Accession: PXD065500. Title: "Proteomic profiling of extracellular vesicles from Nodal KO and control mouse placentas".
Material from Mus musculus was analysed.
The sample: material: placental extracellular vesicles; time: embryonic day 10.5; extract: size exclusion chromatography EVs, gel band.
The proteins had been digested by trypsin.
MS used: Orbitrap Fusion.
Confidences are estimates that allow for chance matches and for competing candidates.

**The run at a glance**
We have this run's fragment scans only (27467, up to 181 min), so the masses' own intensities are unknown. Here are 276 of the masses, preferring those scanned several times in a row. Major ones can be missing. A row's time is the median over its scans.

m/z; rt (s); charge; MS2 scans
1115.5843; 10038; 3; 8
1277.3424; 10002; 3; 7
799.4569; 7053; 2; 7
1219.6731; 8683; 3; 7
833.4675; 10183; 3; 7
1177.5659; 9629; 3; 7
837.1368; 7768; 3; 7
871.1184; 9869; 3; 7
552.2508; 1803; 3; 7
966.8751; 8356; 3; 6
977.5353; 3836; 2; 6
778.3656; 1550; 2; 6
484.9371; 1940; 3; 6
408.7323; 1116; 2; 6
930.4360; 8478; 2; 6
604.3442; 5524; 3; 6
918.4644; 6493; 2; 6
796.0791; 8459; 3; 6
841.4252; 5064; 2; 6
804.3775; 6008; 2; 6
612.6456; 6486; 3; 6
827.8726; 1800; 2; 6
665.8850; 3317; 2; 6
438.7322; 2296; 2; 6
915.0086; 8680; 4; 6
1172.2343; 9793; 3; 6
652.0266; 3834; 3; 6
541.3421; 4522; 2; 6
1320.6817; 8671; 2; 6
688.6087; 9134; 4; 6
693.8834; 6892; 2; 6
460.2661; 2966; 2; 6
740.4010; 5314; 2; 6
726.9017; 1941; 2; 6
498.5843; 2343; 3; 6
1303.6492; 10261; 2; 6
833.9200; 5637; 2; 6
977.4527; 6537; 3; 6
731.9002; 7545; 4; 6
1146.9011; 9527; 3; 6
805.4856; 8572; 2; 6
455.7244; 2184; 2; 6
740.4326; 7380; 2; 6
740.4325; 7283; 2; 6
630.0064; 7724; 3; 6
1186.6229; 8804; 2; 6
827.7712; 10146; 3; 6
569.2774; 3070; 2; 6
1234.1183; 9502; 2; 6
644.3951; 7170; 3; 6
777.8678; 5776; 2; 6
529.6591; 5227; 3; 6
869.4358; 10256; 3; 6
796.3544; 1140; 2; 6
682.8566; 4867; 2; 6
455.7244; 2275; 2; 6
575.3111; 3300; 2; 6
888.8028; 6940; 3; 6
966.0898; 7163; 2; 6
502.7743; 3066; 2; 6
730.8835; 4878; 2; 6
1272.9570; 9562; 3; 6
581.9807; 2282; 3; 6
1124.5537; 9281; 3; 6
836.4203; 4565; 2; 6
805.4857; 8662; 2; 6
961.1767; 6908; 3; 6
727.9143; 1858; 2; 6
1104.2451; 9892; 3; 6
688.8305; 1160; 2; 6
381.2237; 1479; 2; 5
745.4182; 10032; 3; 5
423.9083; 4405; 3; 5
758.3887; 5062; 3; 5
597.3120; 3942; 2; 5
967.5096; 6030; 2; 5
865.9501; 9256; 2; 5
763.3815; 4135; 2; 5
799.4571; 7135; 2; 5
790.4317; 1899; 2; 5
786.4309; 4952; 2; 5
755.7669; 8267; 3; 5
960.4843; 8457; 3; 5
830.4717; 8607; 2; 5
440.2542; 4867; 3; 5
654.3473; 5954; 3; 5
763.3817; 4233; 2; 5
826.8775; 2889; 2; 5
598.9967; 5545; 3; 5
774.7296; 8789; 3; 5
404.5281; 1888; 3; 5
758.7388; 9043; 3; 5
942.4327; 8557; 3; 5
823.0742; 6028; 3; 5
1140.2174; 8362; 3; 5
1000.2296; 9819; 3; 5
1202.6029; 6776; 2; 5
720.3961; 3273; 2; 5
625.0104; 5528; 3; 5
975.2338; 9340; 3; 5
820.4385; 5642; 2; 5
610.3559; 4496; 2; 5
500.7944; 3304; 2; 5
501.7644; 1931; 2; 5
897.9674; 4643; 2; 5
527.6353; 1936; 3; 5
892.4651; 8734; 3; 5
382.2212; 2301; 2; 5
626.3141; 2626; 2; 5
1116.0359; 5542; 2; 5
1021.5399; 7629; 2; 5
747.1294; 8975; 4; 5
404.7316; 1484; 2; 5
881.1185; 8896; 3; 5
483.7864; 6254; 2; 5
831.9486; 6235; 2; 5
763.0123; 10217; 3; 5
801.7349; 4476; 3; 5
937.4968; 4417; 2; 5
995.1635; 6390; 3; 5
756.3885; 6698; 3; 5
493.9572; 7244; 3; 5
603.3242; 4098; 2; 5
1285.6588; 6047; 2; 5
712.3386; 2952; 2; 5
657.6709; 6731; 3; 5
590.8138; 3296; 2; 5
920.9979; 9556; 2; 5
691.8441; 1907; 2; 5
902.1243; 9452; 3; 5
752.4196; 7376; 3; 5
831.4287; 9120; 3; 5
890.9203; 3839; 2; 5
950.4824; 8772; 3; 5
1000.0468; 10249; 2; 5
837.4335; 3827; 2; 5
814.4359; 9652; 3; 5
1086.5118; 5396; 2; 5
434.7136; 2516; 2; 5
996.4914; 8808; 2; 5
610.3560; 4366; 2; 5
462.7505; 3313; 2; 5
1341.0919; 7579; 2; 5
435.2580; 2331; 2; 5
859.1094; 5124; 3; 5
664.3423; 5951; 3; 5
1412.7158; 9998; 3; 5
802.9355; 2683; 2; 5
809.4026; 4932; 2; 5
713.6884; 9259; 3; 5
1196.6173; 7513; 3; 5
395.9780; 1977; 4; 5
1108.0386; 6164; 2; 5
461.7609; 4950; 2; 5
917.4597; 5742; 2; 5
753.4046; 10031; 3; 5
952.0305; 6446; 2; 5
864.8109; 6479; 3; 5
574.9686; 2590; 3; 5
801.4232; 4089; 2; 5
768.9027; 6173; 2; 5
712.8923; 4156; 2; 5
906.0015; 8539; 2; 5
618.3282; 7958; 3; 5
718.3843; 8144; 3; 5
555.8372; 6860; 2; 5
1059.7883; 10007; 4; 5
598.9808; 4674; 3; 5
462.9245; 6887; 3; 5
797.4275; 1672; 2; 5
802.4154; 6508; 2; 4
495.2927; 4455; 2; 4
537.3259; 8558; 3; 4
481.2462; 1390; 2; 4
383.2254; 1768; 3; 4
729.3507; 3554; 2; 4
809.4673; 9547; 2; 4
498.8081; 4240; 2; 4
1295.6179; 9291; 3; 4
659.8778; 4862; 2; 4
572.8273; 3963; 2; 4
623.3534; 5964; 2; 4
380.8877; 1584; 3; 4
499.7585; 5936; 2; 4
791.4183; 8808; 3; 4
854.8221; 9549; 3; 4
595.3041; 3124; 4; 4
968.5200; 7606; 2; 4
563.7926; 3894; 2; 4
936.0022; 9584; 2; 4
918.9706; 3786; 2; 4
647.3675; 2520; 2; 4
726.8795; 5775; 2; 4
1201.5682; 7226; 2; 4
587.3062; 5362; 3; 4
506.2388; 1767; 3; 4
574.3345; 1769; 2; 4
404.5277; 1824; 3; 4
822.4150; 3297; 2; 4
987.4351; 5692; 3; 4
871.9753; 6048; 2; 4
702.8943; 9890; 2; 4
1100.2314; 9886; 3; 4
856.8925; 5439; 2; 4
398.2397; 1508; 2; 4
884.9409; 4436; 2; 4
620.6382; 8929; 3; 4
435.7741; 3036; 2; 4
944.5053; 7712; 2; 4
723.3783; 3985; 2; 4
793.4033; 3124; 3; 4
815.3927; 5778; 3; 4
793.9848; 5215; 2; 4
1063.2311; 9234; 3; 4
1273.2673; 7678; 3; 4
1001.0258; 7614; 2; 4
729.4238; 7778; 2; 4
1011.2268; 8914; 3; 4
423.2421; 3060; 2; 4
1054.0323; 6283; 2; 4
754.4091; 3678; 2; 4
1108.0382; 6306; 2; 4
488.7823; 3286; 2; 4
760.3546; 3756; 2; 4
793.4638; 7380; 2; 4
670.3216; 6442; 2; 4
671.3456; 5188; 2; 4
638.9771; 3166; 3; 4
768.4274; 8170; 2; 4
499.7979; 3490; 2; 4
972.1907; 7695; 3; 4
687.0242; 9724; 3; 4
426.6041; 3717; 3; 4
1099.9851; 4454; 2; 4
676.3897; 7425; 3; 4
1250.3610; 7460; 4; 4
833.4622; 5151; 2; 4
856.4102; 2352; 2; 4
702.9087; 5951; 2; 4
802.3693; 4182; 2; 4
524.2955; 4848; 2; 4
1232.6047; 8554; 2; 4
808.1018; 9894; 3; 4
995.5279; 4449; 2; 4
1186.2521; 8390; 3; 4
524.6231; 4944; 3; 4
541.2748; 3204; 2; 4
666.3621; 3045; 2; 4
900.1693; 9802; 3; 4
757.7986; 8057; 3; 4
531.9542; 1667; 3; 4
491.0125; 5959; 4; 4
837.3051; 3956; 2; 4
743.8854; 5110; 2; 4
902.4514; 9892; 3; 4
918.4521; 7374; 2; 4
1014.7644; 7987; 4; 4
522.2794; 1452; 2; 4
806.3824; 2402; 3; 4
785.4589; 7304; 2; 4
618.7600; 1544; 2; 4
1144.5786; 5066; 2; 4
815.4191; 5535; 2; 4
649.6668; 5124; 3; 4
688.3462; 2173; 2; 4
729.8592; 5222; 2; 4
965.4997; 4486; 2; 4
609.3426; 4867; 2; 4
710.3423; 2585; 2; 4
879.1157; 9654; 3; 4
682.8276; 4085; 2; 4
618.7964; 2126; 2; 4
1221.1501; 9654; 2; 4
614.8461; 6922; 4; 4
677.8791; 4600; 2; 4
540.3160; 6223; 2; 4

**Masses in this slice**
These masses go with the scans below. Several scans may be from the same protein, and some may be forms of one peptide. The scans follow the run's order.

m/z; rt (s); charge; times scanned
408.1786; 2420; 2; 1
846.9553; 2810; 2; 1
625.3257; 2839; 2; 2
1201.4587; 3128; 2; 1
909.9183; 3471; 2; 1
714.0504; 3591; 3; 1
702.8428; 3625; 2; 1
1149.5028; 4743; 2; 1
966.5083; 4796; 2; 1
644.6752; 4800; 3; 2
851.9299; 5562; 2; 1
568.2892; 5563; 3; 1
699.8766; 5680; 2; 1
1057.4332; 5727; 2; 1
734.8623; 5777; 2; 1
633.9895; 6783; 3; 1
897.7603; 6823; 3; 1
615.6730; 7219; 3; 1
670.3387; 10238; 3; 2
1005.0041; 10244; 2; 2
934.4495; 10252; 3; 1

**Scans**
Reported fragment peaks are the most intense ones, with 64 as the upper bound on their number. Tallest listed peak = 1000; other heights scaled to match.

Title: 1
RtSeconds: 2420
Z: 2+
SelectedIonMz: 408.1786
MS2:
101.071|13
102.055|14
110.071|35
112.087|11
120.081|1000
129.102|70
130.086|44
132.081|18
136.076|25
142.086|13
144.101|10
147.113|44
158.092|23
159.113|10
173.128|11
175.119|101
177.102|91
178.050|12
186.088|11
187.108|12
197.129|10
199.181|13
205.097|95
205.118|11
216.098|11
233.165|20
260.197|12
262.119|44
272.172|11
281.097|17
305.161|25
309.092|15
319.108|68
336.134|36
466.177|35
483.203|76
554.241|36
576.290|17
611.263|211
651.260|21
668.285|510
Peak identities:
immonium R-NH3	112.087
immonium F	120.081
y1-NH3	158.092
y1	175.119
a2	177.102
GGA internal	186.088
b2	205.097
b3	262.119
FC[+58.0055]-CO internal	281.097
FC[+58.0055] internal	309.092
y2-NH3	319.108
y2	336.134
y3-NH3	466.177
y3	483.203
y4	554.241
y5	611.263
y6-NH3	651.260
y6	668.285
Match: FGGAFC[+58.0055]R
How sure: 0.90

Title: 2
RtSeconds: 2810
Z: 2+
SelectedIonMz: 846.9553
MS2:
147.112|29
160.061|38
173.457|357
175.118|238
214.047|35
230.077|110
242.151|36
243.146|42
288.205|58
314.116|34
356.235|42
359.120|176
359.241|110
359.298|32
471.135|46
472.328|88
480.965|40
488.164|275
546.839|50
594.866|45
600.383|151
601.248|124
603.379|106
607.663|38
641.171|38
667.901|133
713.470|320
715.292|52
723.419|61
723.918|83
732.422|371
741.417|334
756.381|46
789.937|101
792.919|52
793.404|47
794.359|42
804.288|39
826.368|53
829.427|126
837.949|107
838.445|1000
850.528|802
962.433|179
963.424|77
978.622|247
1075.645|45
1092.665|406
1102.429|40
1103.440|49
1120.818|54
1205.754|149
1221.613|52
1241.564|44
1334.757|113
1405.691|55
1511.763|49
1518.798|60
Peak identities:
y1	175.118
y2	288.205
y3	359.241
y4	472.328
y10++	546.839
b6	601.248
y13-H2O++	723.918
y14++	789.937
parent-H2O++	837.949
parent-NH3++	838.445
y10-NH3	1075.645
y10	1092.665
b12	1221.613
b14	1405.691
b15	1518.798
Match: GGNSREPSPLPELALR
How sure: 0.90

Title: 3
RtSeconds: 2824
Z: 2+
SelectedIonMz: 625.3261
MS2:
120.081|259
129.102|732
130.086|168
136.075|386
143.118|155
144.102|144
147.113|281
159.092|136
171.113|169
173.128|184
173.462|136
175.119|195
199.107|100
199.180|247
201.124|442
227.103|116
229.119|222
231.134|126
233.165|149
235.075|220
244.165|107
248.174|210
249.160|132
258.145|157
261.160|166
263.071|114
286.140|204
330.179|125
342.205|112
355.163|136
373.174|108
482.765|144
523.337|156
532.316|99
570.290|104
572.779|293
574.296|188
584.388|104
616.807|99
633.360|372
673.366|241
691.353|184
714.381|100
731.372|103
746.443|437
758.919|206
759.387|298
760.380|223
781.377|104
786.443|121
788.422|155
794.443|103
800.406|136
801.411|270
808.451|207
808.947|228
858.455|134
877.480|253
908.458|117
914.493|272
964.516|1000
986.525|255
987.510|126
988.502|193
Peak identities:
y1-H2O	129.102
y1-NH3	130.086
y1	147.113
a3	258.145
b3	286.140
b4-H2O	355.163
b4	373.174
y9++	482.765
y5	532.316
parent-NH3++	616.807
y6	633.360
y7	746.443
y8	877.480
y9	964.516
Match: DGISMLTADAKK
How sure: 0.99

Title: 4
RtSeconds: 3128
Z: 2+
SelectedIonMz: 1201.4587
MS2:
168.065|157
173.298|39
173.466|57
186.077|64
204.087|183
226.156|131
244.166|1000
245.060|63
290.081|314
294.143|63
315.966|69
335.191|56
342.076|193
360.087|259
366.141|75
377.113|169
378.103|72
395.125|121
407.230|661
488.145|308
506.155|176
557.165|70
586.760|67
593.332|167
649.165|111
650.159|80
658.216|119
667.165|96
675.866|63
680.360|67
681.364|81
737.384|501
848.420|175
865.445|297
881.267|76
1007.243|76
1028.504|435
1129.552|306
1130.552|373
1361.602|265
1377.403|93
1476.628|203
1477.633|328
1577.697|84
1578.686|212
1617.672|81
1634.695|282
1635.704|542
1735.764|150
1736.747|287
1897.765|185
Peak identities:
y2-H2O	226.156
y2	244.166
C[+58.0055]Q internal	290.081
b3-H2O	360.087
SC[+58.0055]Q internal	377.113
b3	378.103
y3	407.230
b4-H2O	488.145
b4	506.155
y5	593.332
b5-H2O	649.165
b5-H2O 13C	650.159
b5	667.165
y6	680.360
y7	737.384
y8-NH3	848.420
y8	865.445
y9	1028.504
y10	1129.552
y10 13C	1130.552
y12	1361.602
y13	1476.628
y13 13C	1477.633
y14	1577.697
y15-NH3	1617.672
y15	1634.695
y15 13C	1635.704
y16	1735.764
y16 13C	1736.747
Match: ESC[+58.0055]QC[+58.0055]TGTDC[+58.0055]ATYQGSSVYPK
How sure: 0.90

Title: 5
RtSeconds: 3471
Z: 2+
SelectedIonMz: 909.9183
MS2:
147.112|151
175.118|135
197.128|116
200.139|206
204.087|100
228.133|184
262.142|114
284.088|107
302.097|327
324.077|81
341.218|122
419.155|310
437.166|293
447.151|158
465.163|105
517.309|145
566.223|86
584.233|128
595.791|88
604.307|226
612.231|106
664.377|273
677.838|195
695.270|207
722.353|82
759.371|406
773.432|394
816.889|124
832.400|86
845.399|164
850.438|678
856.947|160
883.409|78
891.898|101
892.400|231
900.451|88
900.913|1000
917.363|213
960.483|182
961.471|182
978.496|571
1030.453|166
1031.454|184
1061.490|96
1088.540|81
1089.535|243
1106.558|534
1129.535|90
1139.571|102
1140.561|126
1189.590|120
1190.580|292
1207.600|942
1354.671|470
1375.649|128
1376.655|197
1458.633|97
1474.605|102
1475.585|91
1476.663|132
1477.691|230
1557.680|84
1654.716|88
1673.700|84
Peak identities:
y1	147.112
y2	262.142
b3-H2O	284.088
b3	302.097
a4	437.166
b4-H2O	447.151
b4	465.163
y4	517.309
a5	584.233
y10-NH3++	595.791
y10++	604.307
b5	612.231
y5	664.377
y11++	677.838
b6-H2O	695.270
y12++	759.371
y13++	816.889
y14++	845.399
y7	850.438
parent-H2O++	900.913
y8-H2O	960.483
y8-NH3	961.471
y8	978.496
y9-H2O	1088.540
y9-NH3	1089.535
y9	1106.558
y10-H2O	1189.590
y10-NH3	1190.580
y10	1207.600
y11	1354.671
b12	1458.633
b13	1557.680
b14-H2O	1654.716
Match: EGDYFTQQGEFRVDK
How sure: 0.99

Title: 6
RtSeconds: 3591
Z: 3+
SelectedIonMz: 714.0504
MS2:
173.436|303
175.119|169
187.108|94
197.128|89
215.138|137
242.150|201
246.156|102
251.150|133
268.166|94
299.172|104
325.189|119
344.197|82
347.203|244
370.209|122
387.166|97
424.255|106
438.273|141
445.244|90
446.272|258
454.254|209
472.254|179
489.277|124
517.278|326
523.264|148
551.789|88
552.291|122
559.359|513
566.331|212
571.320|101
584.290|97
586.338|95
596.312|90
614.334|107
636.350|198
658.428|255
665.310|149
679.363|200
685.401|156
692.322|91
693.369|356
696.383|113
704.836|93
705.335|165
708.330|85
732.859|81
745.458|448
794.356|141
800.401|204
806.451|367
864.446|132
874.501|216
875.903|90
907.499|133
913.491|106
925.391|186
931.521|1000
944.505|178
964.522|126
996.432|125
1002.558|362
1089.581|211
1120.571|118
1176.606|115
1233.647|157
Peak identities:
y1	175.119
SV internal	187.108
LT-H2O internal	197.128
LT internal	215.138
QI internal	242.150
y2	246.156
b2	251.150
QIG internal	299.172
y3	347.203
b9-H2O++	445.244
y4	446.272
b9++	454.254
b11-H2O++	517.278
b5	523.264
y5	559.359
b13-H2O++	596.312
b6	636.350
y6	658.428
b7	693.369
b16-H2O++	732.859
y7	745.458
b8	806.451
y8	874.501
b9	907.499
y9	931.521
b10	964.522
y10	1002.558
y11	1089.581
b12-H2O	1120.571
y13	1233.647
Match: IHGSQIGLTGSSAGESVLVTAR
How sure: 0.99

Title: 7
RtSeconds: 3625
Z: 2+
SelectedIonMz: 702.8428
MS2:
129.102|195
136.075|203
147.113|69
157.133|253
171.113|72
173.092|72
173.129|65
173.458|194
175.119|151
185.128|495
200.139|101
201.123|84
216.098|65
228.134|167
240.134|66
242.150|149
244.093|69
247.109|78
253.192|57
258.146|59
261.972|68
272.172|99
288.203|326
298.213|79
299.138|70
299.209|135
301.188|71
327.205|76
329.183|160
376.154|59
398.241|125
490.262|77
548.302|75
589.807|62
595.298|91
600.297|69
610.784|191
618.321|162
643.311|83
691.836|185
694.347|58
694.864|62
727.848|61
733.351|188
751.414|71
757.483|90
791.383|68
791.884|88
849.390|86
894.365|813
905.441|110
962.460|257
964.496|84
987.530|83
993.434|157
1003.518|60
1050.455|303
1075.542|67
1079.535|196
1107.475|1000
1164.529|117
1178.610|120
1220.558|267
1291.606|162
Peak identities:
a2	157.133
LG internal	171.113
y1	175.119
b2	185.128
QS internal	216.098
LGG internal	228.134
ALG internal	242.150
DQ internal	244.093
y2	288.203
b3	298.213
LGGV internal	327.205
y4	490.262
y11++	610.784
y5	618.321
y6	733.351
y7	894.365
y8	993.434
y9	1050.455
y10	1107.475
y11	1220.558
y12	1291.606
Match: IALGGVC[+58.0055]DQSDIR
How sure: 0.90

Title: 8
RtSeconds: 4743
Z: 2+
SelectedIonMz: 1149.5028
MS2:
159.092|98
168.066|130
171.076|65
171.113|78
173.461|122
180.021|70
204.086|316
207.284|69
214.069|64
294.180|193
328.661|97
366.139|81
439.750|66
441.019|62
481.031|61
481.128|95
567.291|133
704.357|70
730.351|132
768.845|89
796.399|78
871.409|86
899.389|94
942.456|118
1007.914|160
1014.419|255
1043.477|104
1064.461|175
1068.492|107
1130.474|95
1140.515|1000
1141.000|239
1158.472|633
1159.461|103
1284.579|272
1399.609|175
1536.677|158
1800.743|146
Peak identities:
immonium W	159.092
b2	171.113
y2	294.180
y4	567.291
y5	730.351
y13++	768.845
b8	899.389
y17++	1007.914
b9	1014.419
y8	1043.477
y18++	1064.461
a11	1130.474
y9	1140.515
parent-NH3++	1141.000
b11	1158.472
b11 13C	1159.461
y11	1284.579
y12	1399.609
y13	1536.677
b17-H2O	1800.743
Match: AVLTC[+58.0055]SEHDGSPPSEYSWFK
How sure: 0.90

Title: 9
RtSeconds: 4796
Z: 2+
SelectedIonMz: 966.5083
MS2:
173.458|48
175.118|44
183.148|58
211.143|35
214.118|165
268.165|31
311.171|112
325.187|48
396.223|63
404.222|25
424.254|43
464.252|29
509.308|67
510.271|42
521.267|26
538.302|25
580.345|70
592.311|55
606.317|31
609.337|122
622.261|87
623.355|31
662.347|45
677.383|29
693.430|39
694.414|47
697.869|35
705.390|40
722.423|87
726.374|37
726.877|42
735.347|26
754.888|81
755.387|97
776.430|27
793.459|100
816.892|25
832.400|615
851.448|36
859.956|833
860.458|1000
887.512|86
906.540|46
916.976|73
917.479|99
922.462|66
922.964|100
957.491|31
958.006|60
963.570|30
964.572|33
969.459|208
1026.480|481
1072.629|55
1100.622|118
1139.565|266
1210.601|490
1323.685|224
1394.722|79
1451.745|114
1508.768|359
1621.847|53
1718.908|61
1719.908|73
Peak identities:
y1	175.118
PL-CO internal	183.148
PL internal	211.143
b2	214.118
PLG internal	268.165
b3	311.171
NPL internal	325.187
PLGGA internal	396.223
y4	404.222
b4	424.254
b5-NH3	464.252
PLGGAI internal	509.308
b6	538.302
b7-NH3	592.311
b7	609.337
y6	622.261
y13++	662.347
y14++	697.869
b8-NH3	705.390
b8	722.423
y15++	726.374
y15++ 13C	726.877
y7	735.347
y16++	754.888
y16++ 13C	755.387
b9-NH3	776.430
b9	793.459
y8	832.400
y18-NH3++	851.448
y18++	859.956
y18++ 13C	860.458
b10	906.540
y19++	916.976
y19++ 13C	917.479
parent-NH3++	958.006
b11	963.570
b11 13C	964.572
y9	969.459
y10	1026.480
a12	1072.629
b12	1100.622
y11	1139.565
y12	1210.601
y13	1323.685
y14	1394.722
y15	1451.745
y16	1508.768
y17	1621.847
y18	1718.908
y18 13C	1719.908
Match: VNPLGGAIALGHPLGC[+58.0055]TGAR
How sure: 0.90

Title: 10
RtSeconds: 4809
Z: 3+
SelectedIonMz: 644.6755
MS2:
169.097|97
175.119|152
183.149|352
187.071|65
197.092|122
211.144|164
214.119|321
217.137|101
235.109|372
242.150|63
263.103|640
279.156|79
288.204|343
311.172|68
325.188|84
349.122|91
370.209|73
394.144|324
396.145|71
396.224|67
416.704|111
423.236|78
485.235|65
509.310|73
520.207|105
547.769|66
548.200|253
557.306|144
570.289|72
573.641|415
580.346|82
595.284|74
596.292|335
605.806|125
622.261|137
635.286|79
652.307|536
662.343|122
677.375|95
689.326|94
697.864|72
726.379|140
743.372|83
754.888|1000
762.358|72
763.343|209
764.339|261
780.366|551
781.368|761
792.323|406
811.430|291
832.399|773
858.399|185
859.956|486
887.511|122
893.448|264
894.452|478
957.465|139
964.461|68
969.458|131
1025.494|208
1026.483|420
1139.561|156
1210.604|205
Same neutral mass as scan 9, in a different charge state and at about the same time. Shared peaks include that scan's y10, y11, y12, y13++, y14++, y15++, y16++ and y18++.
Peak identities:
y1	175.119
b2-NH3	197.092
b2	214.119
GAI internal	242.150
b3	311.172
NPL internal	325.188
PLGGA internal	396.224
y8++	416.704
y9++	485.235
PLGGAI internal	509.310
y11++	570.289
y18+++	573.641
y12++	605.806
y6	622.261
y13++	662.343
y14++	697.864
y15++	726.379
y16++	754.888
y17++	811.430
y8	832.399
y18++	859.956
y9	969.458
y10	1026.483
y11	1139.561
y12	1210.604
Match: VNPLGGAIALGHPLGC[+58.0055]TGAR
How sure: 0.90

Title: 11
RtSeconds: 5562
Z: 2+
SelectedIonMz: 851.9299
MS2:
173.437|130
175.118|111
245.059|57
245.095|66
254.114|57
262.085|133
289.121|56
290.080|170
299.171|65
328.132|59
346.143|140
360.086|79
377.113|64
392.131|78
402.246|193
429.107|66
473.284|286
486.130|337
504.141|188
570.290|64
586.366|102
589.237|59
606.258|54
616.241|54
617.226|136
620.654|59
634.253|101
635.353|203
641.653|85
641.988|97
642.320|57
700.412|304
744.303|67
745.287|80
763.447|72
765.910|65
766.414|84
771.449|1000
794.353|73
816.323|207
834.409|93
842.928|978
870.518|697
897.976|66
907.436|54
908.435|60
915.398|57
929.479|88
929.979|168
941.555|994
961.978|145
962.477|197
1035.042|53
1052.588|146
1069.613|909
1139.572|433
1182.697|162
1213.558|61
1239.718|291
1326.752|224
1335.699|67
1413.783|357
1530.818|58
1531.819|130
Peak identities:
y1	175.118
a2	262.085
b2	290.080
GLQ internal	299.171
b3-NH3	360.086
b3	377.113
y4	402.246
y5	473.284
b5-NH3	504.141
y6	586.366
a6	606.258
b6-H2O	616.241
b6-NH3	617.226
b6	634.253
y7	700.412
b7-H2O	744.303
b7-NH3	745.287
y8	771.449
b8-NH3	816.323
parent-H2O++	842.928
y9	870.518
y10	941.555
y11-NH3	1052.588
y11	1069.613
y12	1182.697
b12-NH3	1213.558
y13	1239.718
y14	1326.752
y15	1413.783
Match: QC[+58.0055]SSGLQAVANIAGGIR
How sure: 0.90
Probable co-eluting peptide: NDKSYWLSTTAPLPM[Oxidation]M[Oxidation]PVAEEEIKPYISR (4+, m/z 850.42): y5 635.353, y6 763.447, b6 794.353, b7 907.436, y13 1530.818

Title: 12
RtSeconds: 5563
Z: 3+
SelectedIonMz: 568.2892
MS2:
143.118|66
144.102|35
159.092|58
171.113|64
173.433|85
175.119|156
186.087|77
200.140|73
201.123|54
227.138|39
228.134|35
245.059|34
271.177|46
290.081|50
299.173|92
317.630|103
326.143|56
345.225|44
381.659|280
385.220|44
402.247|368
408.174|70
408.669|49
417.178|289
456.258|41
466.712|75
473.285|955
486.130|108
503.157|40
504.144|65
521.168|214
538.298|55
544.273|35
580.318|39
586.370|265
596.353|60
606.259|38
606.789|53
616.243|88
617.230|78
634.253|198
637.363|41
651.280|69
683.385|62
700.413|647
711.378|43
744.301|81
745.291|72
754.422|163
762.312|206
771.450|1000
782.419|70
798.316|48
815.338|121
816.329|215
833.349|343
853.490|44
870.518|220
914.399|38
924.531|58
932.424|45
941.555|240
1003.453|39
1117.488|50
Same neutral mass as scan 11, at another charge and at about the same time. The peaks in common include scan 11's y1, y4, y5, y6, y7, y8, y9 and y10.
Peak identities:
GL-CO internal	143.118
GL internal	171.113
y1	175.119
AN internal	186.087
NI-CO internal	200.140
NI internal	228.134
y2-NH3	271.177
b2	290.081
GLQ internal	299.173
y3	345.225
y4-NH3	385.220
y4	402.247
y5-NH3	456.258
y5	473.285
b5-H2O	503.157
b5-NH3	504.144
b5	521.168
y6	586.370
a6	606.259
b6-H2O	616.243
b6-NH3	617.230
b6	634.253
y7-NH3	683.385
y7	700.413
b7-H2O	744.301
b7-NH3	745.291
y8-NH3	754.422
b7	762.312
y8	771.450
b8-H2O	815.338
b8-NH3	816.329
b8	833.349
y9-NH3	853.490
y9	870.518
b9-H2O	914.399
y10-NH3	924.531
b9	932.424
y10	941.555
b10	1003.453
b11	1117.488
Match: QC[+58.0055]SSGLQAVANIAGGIR
How sure: 0.90

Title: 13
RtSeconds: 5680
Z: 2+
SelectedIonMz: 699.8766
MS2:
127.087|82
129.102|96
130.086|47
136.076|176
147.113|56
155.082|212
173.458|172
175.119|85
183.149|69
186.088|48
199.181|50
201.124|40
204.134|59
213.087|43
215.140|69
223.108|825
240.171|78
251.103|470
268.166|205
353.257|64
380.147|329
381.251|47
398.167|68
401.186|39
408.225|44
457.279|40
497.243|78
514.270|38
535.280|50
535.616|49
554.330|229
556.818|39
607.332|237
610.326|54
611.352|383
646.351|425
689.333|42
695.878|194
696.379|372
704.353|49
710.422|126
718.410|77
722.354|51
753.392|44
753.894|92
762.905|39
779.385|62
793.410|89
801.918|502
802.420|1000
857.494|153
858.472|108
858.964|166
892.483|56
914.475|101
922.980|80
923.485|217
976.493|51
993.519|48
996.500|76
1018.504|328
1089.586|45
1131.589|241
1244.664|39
Peak identities:
a2	127.087
y1-H2O	129.102
y1-NH3	130.086
y1	147.113
b2	155.082
y2	204.134
a3	240.171
b3	268.166
a4	353.257
b4	381.251
PPGVG internal	408.225
y5	457.279
y6	554.330
y7	611.352
b6	689.333
y8	710.422
y9	857.494
y10	1018.504
y11	1131.589
y12	1244.664
Match: GPILC[+58.0055]FVGPPGVGK
How sure: 0.90

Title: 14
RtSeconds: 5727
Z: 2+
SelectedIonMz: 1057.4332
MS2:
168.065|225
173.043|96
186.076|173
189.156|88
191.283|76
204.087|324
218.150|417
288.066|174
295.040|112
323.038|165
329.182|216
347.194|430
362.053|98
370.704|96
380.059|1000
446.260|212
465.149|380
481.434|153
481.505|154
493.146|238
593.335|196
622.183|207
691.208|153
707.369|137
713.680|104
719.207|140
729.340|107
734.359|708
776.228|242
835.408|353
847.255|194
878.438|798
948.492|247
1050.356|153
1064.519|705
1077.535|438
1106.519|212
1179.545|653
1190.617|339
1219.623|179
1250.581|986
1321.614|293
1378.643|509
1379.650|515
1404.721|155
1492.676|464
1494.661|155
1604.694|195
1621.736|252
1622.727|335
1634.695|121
Peak identities:
y2	218.150
a2	295.040
b2	323.038
y3-H2O	329.182
y3	347.194
b3-H2O	362.053
b3	380.059
y4	446.260
a4	465.149
b4	493.146
y5	593.335
b5	622.183
y6	707.369
b6-NH3	719.207
b7-NH3	776.228
b8-NH3	847.255
y8	878.438
b10	1050.356
y9	1064.519
y10	1179.545
y11	1250.581
y12	1321.614
y13	1378.643
y13 13C	1379.650
y14	1492.676
y15-NH3	1604.694
y15	1621.736
y15 13C	1622.727
Match: C[+58.0055]C[+58.0055]GLENGAADWGNNFVEAK
How sure: 0.90

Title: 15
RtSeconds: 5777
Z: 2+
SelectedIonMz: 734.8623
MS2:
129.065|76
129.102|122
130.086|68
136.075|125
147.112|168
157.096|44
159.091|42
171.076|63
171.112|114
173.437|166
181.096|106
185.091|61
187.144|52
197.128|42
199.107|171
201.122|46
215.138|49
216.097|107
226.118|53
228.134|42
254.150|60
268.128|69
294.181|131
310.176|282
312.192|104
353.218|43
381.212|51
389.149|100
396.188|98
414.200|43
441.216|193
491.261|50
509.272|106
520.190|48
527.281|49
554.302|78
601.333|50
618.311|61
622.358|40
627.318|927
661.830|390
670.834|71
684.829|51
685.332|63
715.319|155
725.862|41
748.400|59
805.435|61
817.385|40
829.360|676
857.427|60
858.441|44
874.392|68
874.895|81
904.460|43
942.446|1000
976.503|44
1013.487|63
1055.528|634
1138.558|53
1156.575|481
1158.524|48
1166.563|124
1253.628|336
Peak identities:
b2	129.065
y1-H2O	129.102
y1-NH3	130.086
immonium Y	136.075
y1	147.112
SP-CO internal	157.096
PT-CO internal	171.112
PT-H2O internal	181.096
SP internal	185.091
TL-CO internal	187.144
TL-H2O internal	197.128
PT internal	199.107
TL internal	215.138
b3	216.097
LN internal	228.134
PTL-H2O internal	294.181
y2	310.176
PTL internal	312.192
LNC[+58.0055] internal	389.149
b5-H2O	396.188
b5	414.200
y3	441.216
b6-H2O	509.272
NC[+58.0055]LM internal	520.190
b6	527.281
y4	554.302
y10-H2O++	618.311
b7-H2O	622.358
y10++	627.318
y11-H2O++	661.830
y11++	670.834
y5	715.319
parent-H2O++	725.862
y6	829.360
y7	942.446
y8	1055.528
y9-H2O	1138.558
y9	1156.575
y10	1253.628
Match: AGSPTLLNC[+58.0055]LMYK
How sure: 0.90

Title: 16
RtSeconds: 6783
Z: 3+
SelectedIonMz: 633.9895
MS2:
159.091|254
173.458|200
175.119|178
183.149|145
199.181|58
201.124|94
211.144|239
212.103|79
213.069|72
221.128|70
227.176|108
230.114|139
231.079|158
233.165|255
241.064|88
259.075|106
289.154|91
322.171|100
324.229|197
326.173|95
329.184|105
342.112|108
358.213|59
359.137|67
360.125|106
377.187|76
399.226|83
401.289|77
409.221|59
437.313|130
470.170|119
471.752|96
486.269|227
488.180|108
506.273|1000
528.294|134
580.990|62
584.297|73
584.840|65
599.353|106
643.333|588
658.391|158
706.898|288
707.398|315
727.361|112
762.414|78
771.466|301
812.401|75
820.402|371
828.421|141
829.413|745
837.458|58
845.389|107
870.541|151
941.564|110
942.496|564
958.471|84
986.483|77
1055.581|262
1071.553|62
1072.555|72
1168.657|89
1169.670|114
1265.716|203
Peak identities:
immonium W	159.091
y1	175.119
PL-CO internal	183.149
LI-CO internal	199.181
PL internal	211.144
TQ-H2O internal	212.103
LI internal	227.176
TQ internal	230.114
a2	231.079
b2-H2O	241.064
b2	259.075
y5++	322.171
PLI internal	324.229
b3-H2O	342.112
FPL internal	358.213
b3	360.125
TQF internal	377.187
y3	409.221
PLIL internal	437.313
b4-H2O	470.170
y7++	471.752
QFPL internal	486.269
b4	488.180
y4	506.273
y8++	528.294
y9++	584.840
y5	643.333
y11++	706.898
y11++ 13C	707.398
y12-NH3++	762.414
y6	829.413
b7	845.389
y7	942.496
b8	958.471
y8	1055.581
b9	1071.553
b9 13C	1072.555
y9	1168.657
y9 13C	1169.670
y10	1265.716
Match: C[+58.0055]PTQFPLILWHPYAR
How sure: 0.90

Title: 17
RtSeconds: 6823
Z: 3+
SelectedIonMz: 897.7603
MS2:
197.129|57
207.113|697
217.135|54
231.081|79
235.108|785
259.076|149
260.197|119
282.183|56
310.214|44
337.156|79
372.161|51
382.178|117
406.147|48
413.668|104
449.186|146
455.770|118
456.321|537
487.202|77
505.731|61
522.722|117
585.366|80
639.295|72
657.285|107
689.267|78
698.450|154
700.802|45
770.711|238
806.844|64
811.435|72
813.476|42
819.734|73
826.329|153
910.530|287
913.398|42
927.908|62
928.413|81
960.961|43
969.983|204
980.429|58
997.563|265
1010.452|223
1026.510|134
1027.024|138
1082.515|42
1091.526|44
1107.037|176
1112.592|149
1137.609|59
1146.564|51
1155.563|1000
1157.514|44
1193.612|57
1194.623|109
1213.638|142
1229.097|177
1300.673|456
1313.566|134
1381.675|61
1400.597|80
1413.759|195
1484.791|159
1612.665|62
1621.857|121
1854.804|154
Peak identities:
PV internal	197.129
a2	207.113
PC[+58.0055]-CO internal	231.081
b2	235.108
PC[+58.0055] internal	259.076
y2	260.197
PVL internal	310.214
PC[+58.0055]I internal	372.161
b3	382.178
FPC[+58.0055] internal	406.147
y8++	455.770
y4	456.321
y5	585.366
PC[+58.0055]IGC[+58.0055]V internal	689.267
y6	698.450
y21+++	770.711
y15++	811.435
y7	813.476
y22+++	819.734
y8	910.530
y18++	969.983
y9	997.563
y20++	1107.037
y10	1112.592
y21-H2O++	1146.564
y21++	1155.563
y11	1213.638
y22++	1229.097
y12	1300.673
y13	1413.759
y14	1484.791
y15	1621.857
Match: AYFPC[+58.0055]IGC[+58.0055]VHAISTDSPDLEPVLK
How sure: 0.90

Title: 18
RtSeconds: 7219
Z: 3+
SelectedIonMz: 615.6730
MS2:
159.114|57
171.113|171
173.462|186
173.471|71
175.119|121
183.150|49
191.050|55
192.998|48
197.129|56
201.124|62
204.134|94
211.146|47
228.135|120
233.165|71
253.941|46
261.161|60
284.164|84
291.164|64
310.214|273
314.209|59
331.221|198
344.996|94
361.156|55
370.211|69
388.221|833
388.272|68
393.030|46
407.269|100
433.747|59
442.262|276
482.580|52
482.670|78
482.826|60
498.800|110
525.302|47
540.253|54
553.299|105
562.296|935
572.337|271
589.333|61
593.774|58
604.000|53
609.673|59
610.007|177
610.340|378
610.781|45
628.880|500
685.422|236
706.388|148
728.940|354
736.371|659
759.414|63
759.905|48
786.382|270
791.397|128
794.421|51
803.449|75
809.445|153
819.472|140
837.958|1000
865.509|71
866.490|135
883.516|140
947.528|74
Peak identities:
b2	171.113
y1	175.119
b3	228.135
SLL internal	314.209
y2	331.221
y8-NH3++	433.747
y8++	442.262
y9++	498.800
PLGAVD internal	553.299
y10++	572.337
parent-H2O+++	609.673
y11++	628.880
y12++	685.422
y13++	728.940
y14++	809.445
y15++	837.958
y8-H2O	865.509
y8-NH3	866.490
y8	883.516
Match: GLGC[+58.0055]SLLFIPLGAVDRR
How sure: 0.90

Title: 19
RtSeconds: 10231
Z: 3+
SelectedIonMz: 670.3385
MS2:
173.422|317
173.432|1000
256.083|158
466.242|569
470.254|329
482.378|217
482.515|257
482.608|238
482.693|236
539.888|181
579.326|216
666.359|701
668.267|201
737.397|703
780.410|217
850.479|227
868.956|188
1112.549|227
Peak identities:
y4	466.242
y5	579.326
y6	666.359
y7	737.397
y8	850.479
y10	1112.549
Match: DGPSAGVTIVTC[+58.0055]LASLFSGR
How sure: 0.90

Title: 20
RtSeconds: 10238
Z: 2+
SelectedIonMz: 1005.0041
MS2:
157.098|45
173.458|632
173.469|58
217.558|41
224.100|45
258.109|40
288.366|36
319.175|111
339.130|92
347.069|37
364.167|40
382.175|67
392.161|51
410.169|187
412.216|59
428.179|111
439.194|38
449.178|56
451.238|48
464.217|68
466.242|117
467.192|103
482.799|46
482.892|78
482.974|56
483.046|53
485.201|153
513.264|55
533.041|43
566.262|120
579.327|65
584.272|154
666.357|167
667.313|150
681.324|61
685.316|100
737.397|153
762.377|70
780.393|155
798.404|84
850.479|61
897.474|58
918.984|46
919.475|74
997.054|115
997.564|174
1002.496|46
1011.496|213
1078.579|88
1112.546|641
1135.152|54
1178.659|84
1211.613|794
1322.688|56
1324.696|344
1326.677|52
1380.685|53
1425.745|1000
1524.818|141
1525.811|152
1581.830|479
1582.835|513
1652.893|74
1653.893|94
Same neutral mass as scan 19, at another charge and at about the same time. Recurring here: that scan's y4, y5, y6, y7, y8 and y10.
Peak identities:
GV internal	157.098
y3	319.175
b4-H2O	339.130
b5-H2O	410.169
PSAGV internal	412.216
b5	428.179
y4	466.242
b6-H2O	467.192
b6	485.201
PSAGVT internal	513.264
b7-H2O	566.262
y5	579.327
b7	584.272
y6	666.357
b8-H2O	667.313
b8	685.316
y7	737.397
b9-H2O	780.393
b9	798.404
y8	850.479
b10	897.474
y18++	918.984
y18++ 13C	919.475
y9	1011.496
y10	1112.546
y11	1211.613
y12	1324.696
y13	1425.745
y14	1524.818
y14 13C	1525.811
y15	1581.830
y15 13C	1582.835
Match: DGPSAGVTIVTC[+58.0055]LASLFSGR
How sure: 0.90

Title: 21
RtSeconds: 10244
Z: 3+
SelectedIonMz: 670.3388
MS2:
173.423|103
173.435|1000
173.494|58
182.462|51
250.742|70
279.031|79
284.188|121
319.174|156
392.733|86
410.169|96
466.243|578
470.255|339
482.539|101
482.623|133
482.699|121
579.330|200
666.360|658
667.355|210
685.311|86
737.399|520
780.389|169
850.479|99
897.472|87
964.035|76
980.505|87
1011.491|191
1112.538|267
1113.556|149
The same precursor as scan 19 and at about the same time. Recurring here: scan 19's y4, y5, y6, y7, y8 and y10.
Peak identities:
y3	319.174
b5-H2O	410.169
y4	466.243
y5	579.330
y6	666.360
y6 13C	667.355
b8	685.311
y7	737.399
b9-H2O	780.389
y8	850.479
b10	897.472
b11-H2O	980.505
y9	1011.491
y10	1112.538
y10 13C	1113.556
Match: DGPSAGVTIVTC[+58.0055]LASLFSGR
How sure: 0.90

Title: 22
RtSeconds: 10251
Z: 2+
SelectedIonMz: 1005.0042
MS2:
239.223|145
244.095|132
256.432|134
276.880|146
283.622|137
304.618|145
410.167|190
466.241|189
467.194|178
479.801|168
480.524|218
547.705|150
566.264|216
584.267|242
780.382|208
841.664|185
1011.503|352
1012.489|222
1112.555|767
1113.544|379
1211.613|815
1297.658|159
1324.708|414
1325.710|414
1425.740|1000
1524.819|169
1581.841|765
The same precursor as scan 20 and at about the same time. Shared peaks include that scan's y4, y9, y10, y11, y12, y13, y14 and y15.
Peak identities:
b5-H2O	410.167
y4	466.241
b6-H2O	467.194
b7-H2O	566.264
b7	584.267
b9-H2O	780.382
y9	1011.503
y10	1112.555
y10 13C	1113.544
y11	1211.613
y12	1324.708
y12 13C	1325.710
y13	1425.740
y14	1524.819
y15	1581.841
Match: DGPSAGVTIVTC[+58.0055]LASLFSGR
How sure: 0.90

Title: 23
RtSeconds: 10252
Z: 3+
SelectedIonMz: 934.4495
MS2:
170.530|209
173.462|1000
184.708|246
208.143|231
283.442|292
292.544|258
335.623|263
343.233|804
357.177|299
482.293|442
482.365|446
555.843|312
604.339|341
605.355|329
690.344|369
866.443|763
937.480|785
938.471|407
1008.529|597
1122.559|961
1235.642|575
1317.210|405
Peak identities:
y3	343.233
b3	357.177
b6	690.344
y8	866.443
y9	937.480
y9 13C	938.471
y11	1122.559
y12	1235.642
Match: QDLSFVTASC[+58.0055]LDEVLNAAFDGGFPVK
How sure: 0.90

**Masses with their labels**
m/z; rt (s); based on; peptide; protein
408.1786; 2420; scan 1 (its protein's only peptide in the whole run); FGGAFC[+58.0055]R; Purb (rests on one peptide)
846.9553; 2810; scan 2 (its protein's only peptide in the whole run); GGNSREPSPLPELALR; Tbx2 (rests on one peptide)
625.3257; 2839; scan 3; DGISMLTADAKK; F11r
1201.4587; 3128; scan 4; ESC[+58.0055]QC[+58.0055]TGTDC[+58.0055]ATYQGSSVYPK; Tspan8
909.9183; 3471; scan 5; EGDYFTQQGEFRVDK; Stt3b
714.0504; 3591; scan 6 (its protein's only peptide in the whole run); IHGSQIGLTGSSAGESVLVTAR; Tmem219 (rests on one peptide)
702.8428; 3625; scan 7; IALGGVC[+58.0055]DQSDIR; Lonp2
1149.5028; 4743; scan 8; AVLTC[+58.0055]SEHDGSPPSEYSWFK; F11r
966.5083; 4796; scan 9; VNPLGGAIALGHPLGC[+58.0055]TGAR; Acaa1a (or a close relative)
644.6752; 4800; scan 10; VNPLGGAIALGHPLGC[+58.0055]TGAR; Acaa1a (or a close relative)
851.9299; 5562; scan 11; QC[+58.0055]SSGLQAVANIAGGIR; Acaa1a (or a close relative)
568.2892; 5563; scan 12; QC[+58.0055]SSGLQAVANIAGGIR; Acaa1a (or a close relative)
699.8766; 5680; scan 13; GPILC[+58.0055]FVGPPGVGK; Lonp2
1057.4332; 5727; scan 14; C[+58.0055]C[+58.0055]GLENGAADWGNNFVEAK; Tspan8
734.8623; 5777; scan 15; AGSPTLLNC[+58.0055]LMYK; Stt3b
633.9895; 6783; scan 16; C[+58.0055]PTQFPLILWHPYAR; Niban2
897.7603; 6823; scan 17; AYFPC[+58.0055]IGC[+58.0055]VHAISTDSPDLEPVLK; Kng1
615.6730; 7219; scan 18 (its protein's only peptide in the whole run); GLGC[+58.0055]SLLFIPLGAVDRR; Alg12 (rests on one peptide)
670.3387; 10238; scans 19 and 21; DGPSAGVTIVTC[+58.0055]LASLFSGR; Lonp2
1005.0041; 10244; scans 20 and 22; DGPSAGVTIVTC[+58.0055]LASLFSGR; Lonp2
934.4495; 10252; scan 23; QDLSFVTASC[+58.0055]LDEVLNAAFDGGFPVK; Lonp2

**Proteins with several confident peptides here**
- Scans 3 and 8: 2 peptides of Junctional adhesion molecule A (F11r, O88792). These scans cover residues 148-179 of its 300 residues.
- Scans 4 and 14: 2 peptides of Tetraspanin-8 (Tspan8, Q8R3G9). These scans cover residues 151-190 of its 235 residues.
- Scans 5 and 15: 2 peptides of Dolichyl-diphosphooligosaccharide--protein glycosyltransferase subunit STT3B (Stt3b, Q3TDQ1). These scans cover residues 689-716 of its 823 residues.
- Scans 7, 13, 19, 20, 21, 22 and 23: 4 peptides of Lon protease homolog 2, peroxisomal (Lonp2, Q9DBN5). These scans cover residues 368-381, 399-411, 740-759 and 817-842 of its 852 residues.
- Scans 9, 10, 11 and 12: 2 peptides of 3-ketoacyl-CoA thiolase A, peroxisomal (Acaa1a, Q921H8). These scans cover residues 122-138 and 366-385 of its 424 residues. Each could also come from a close relative.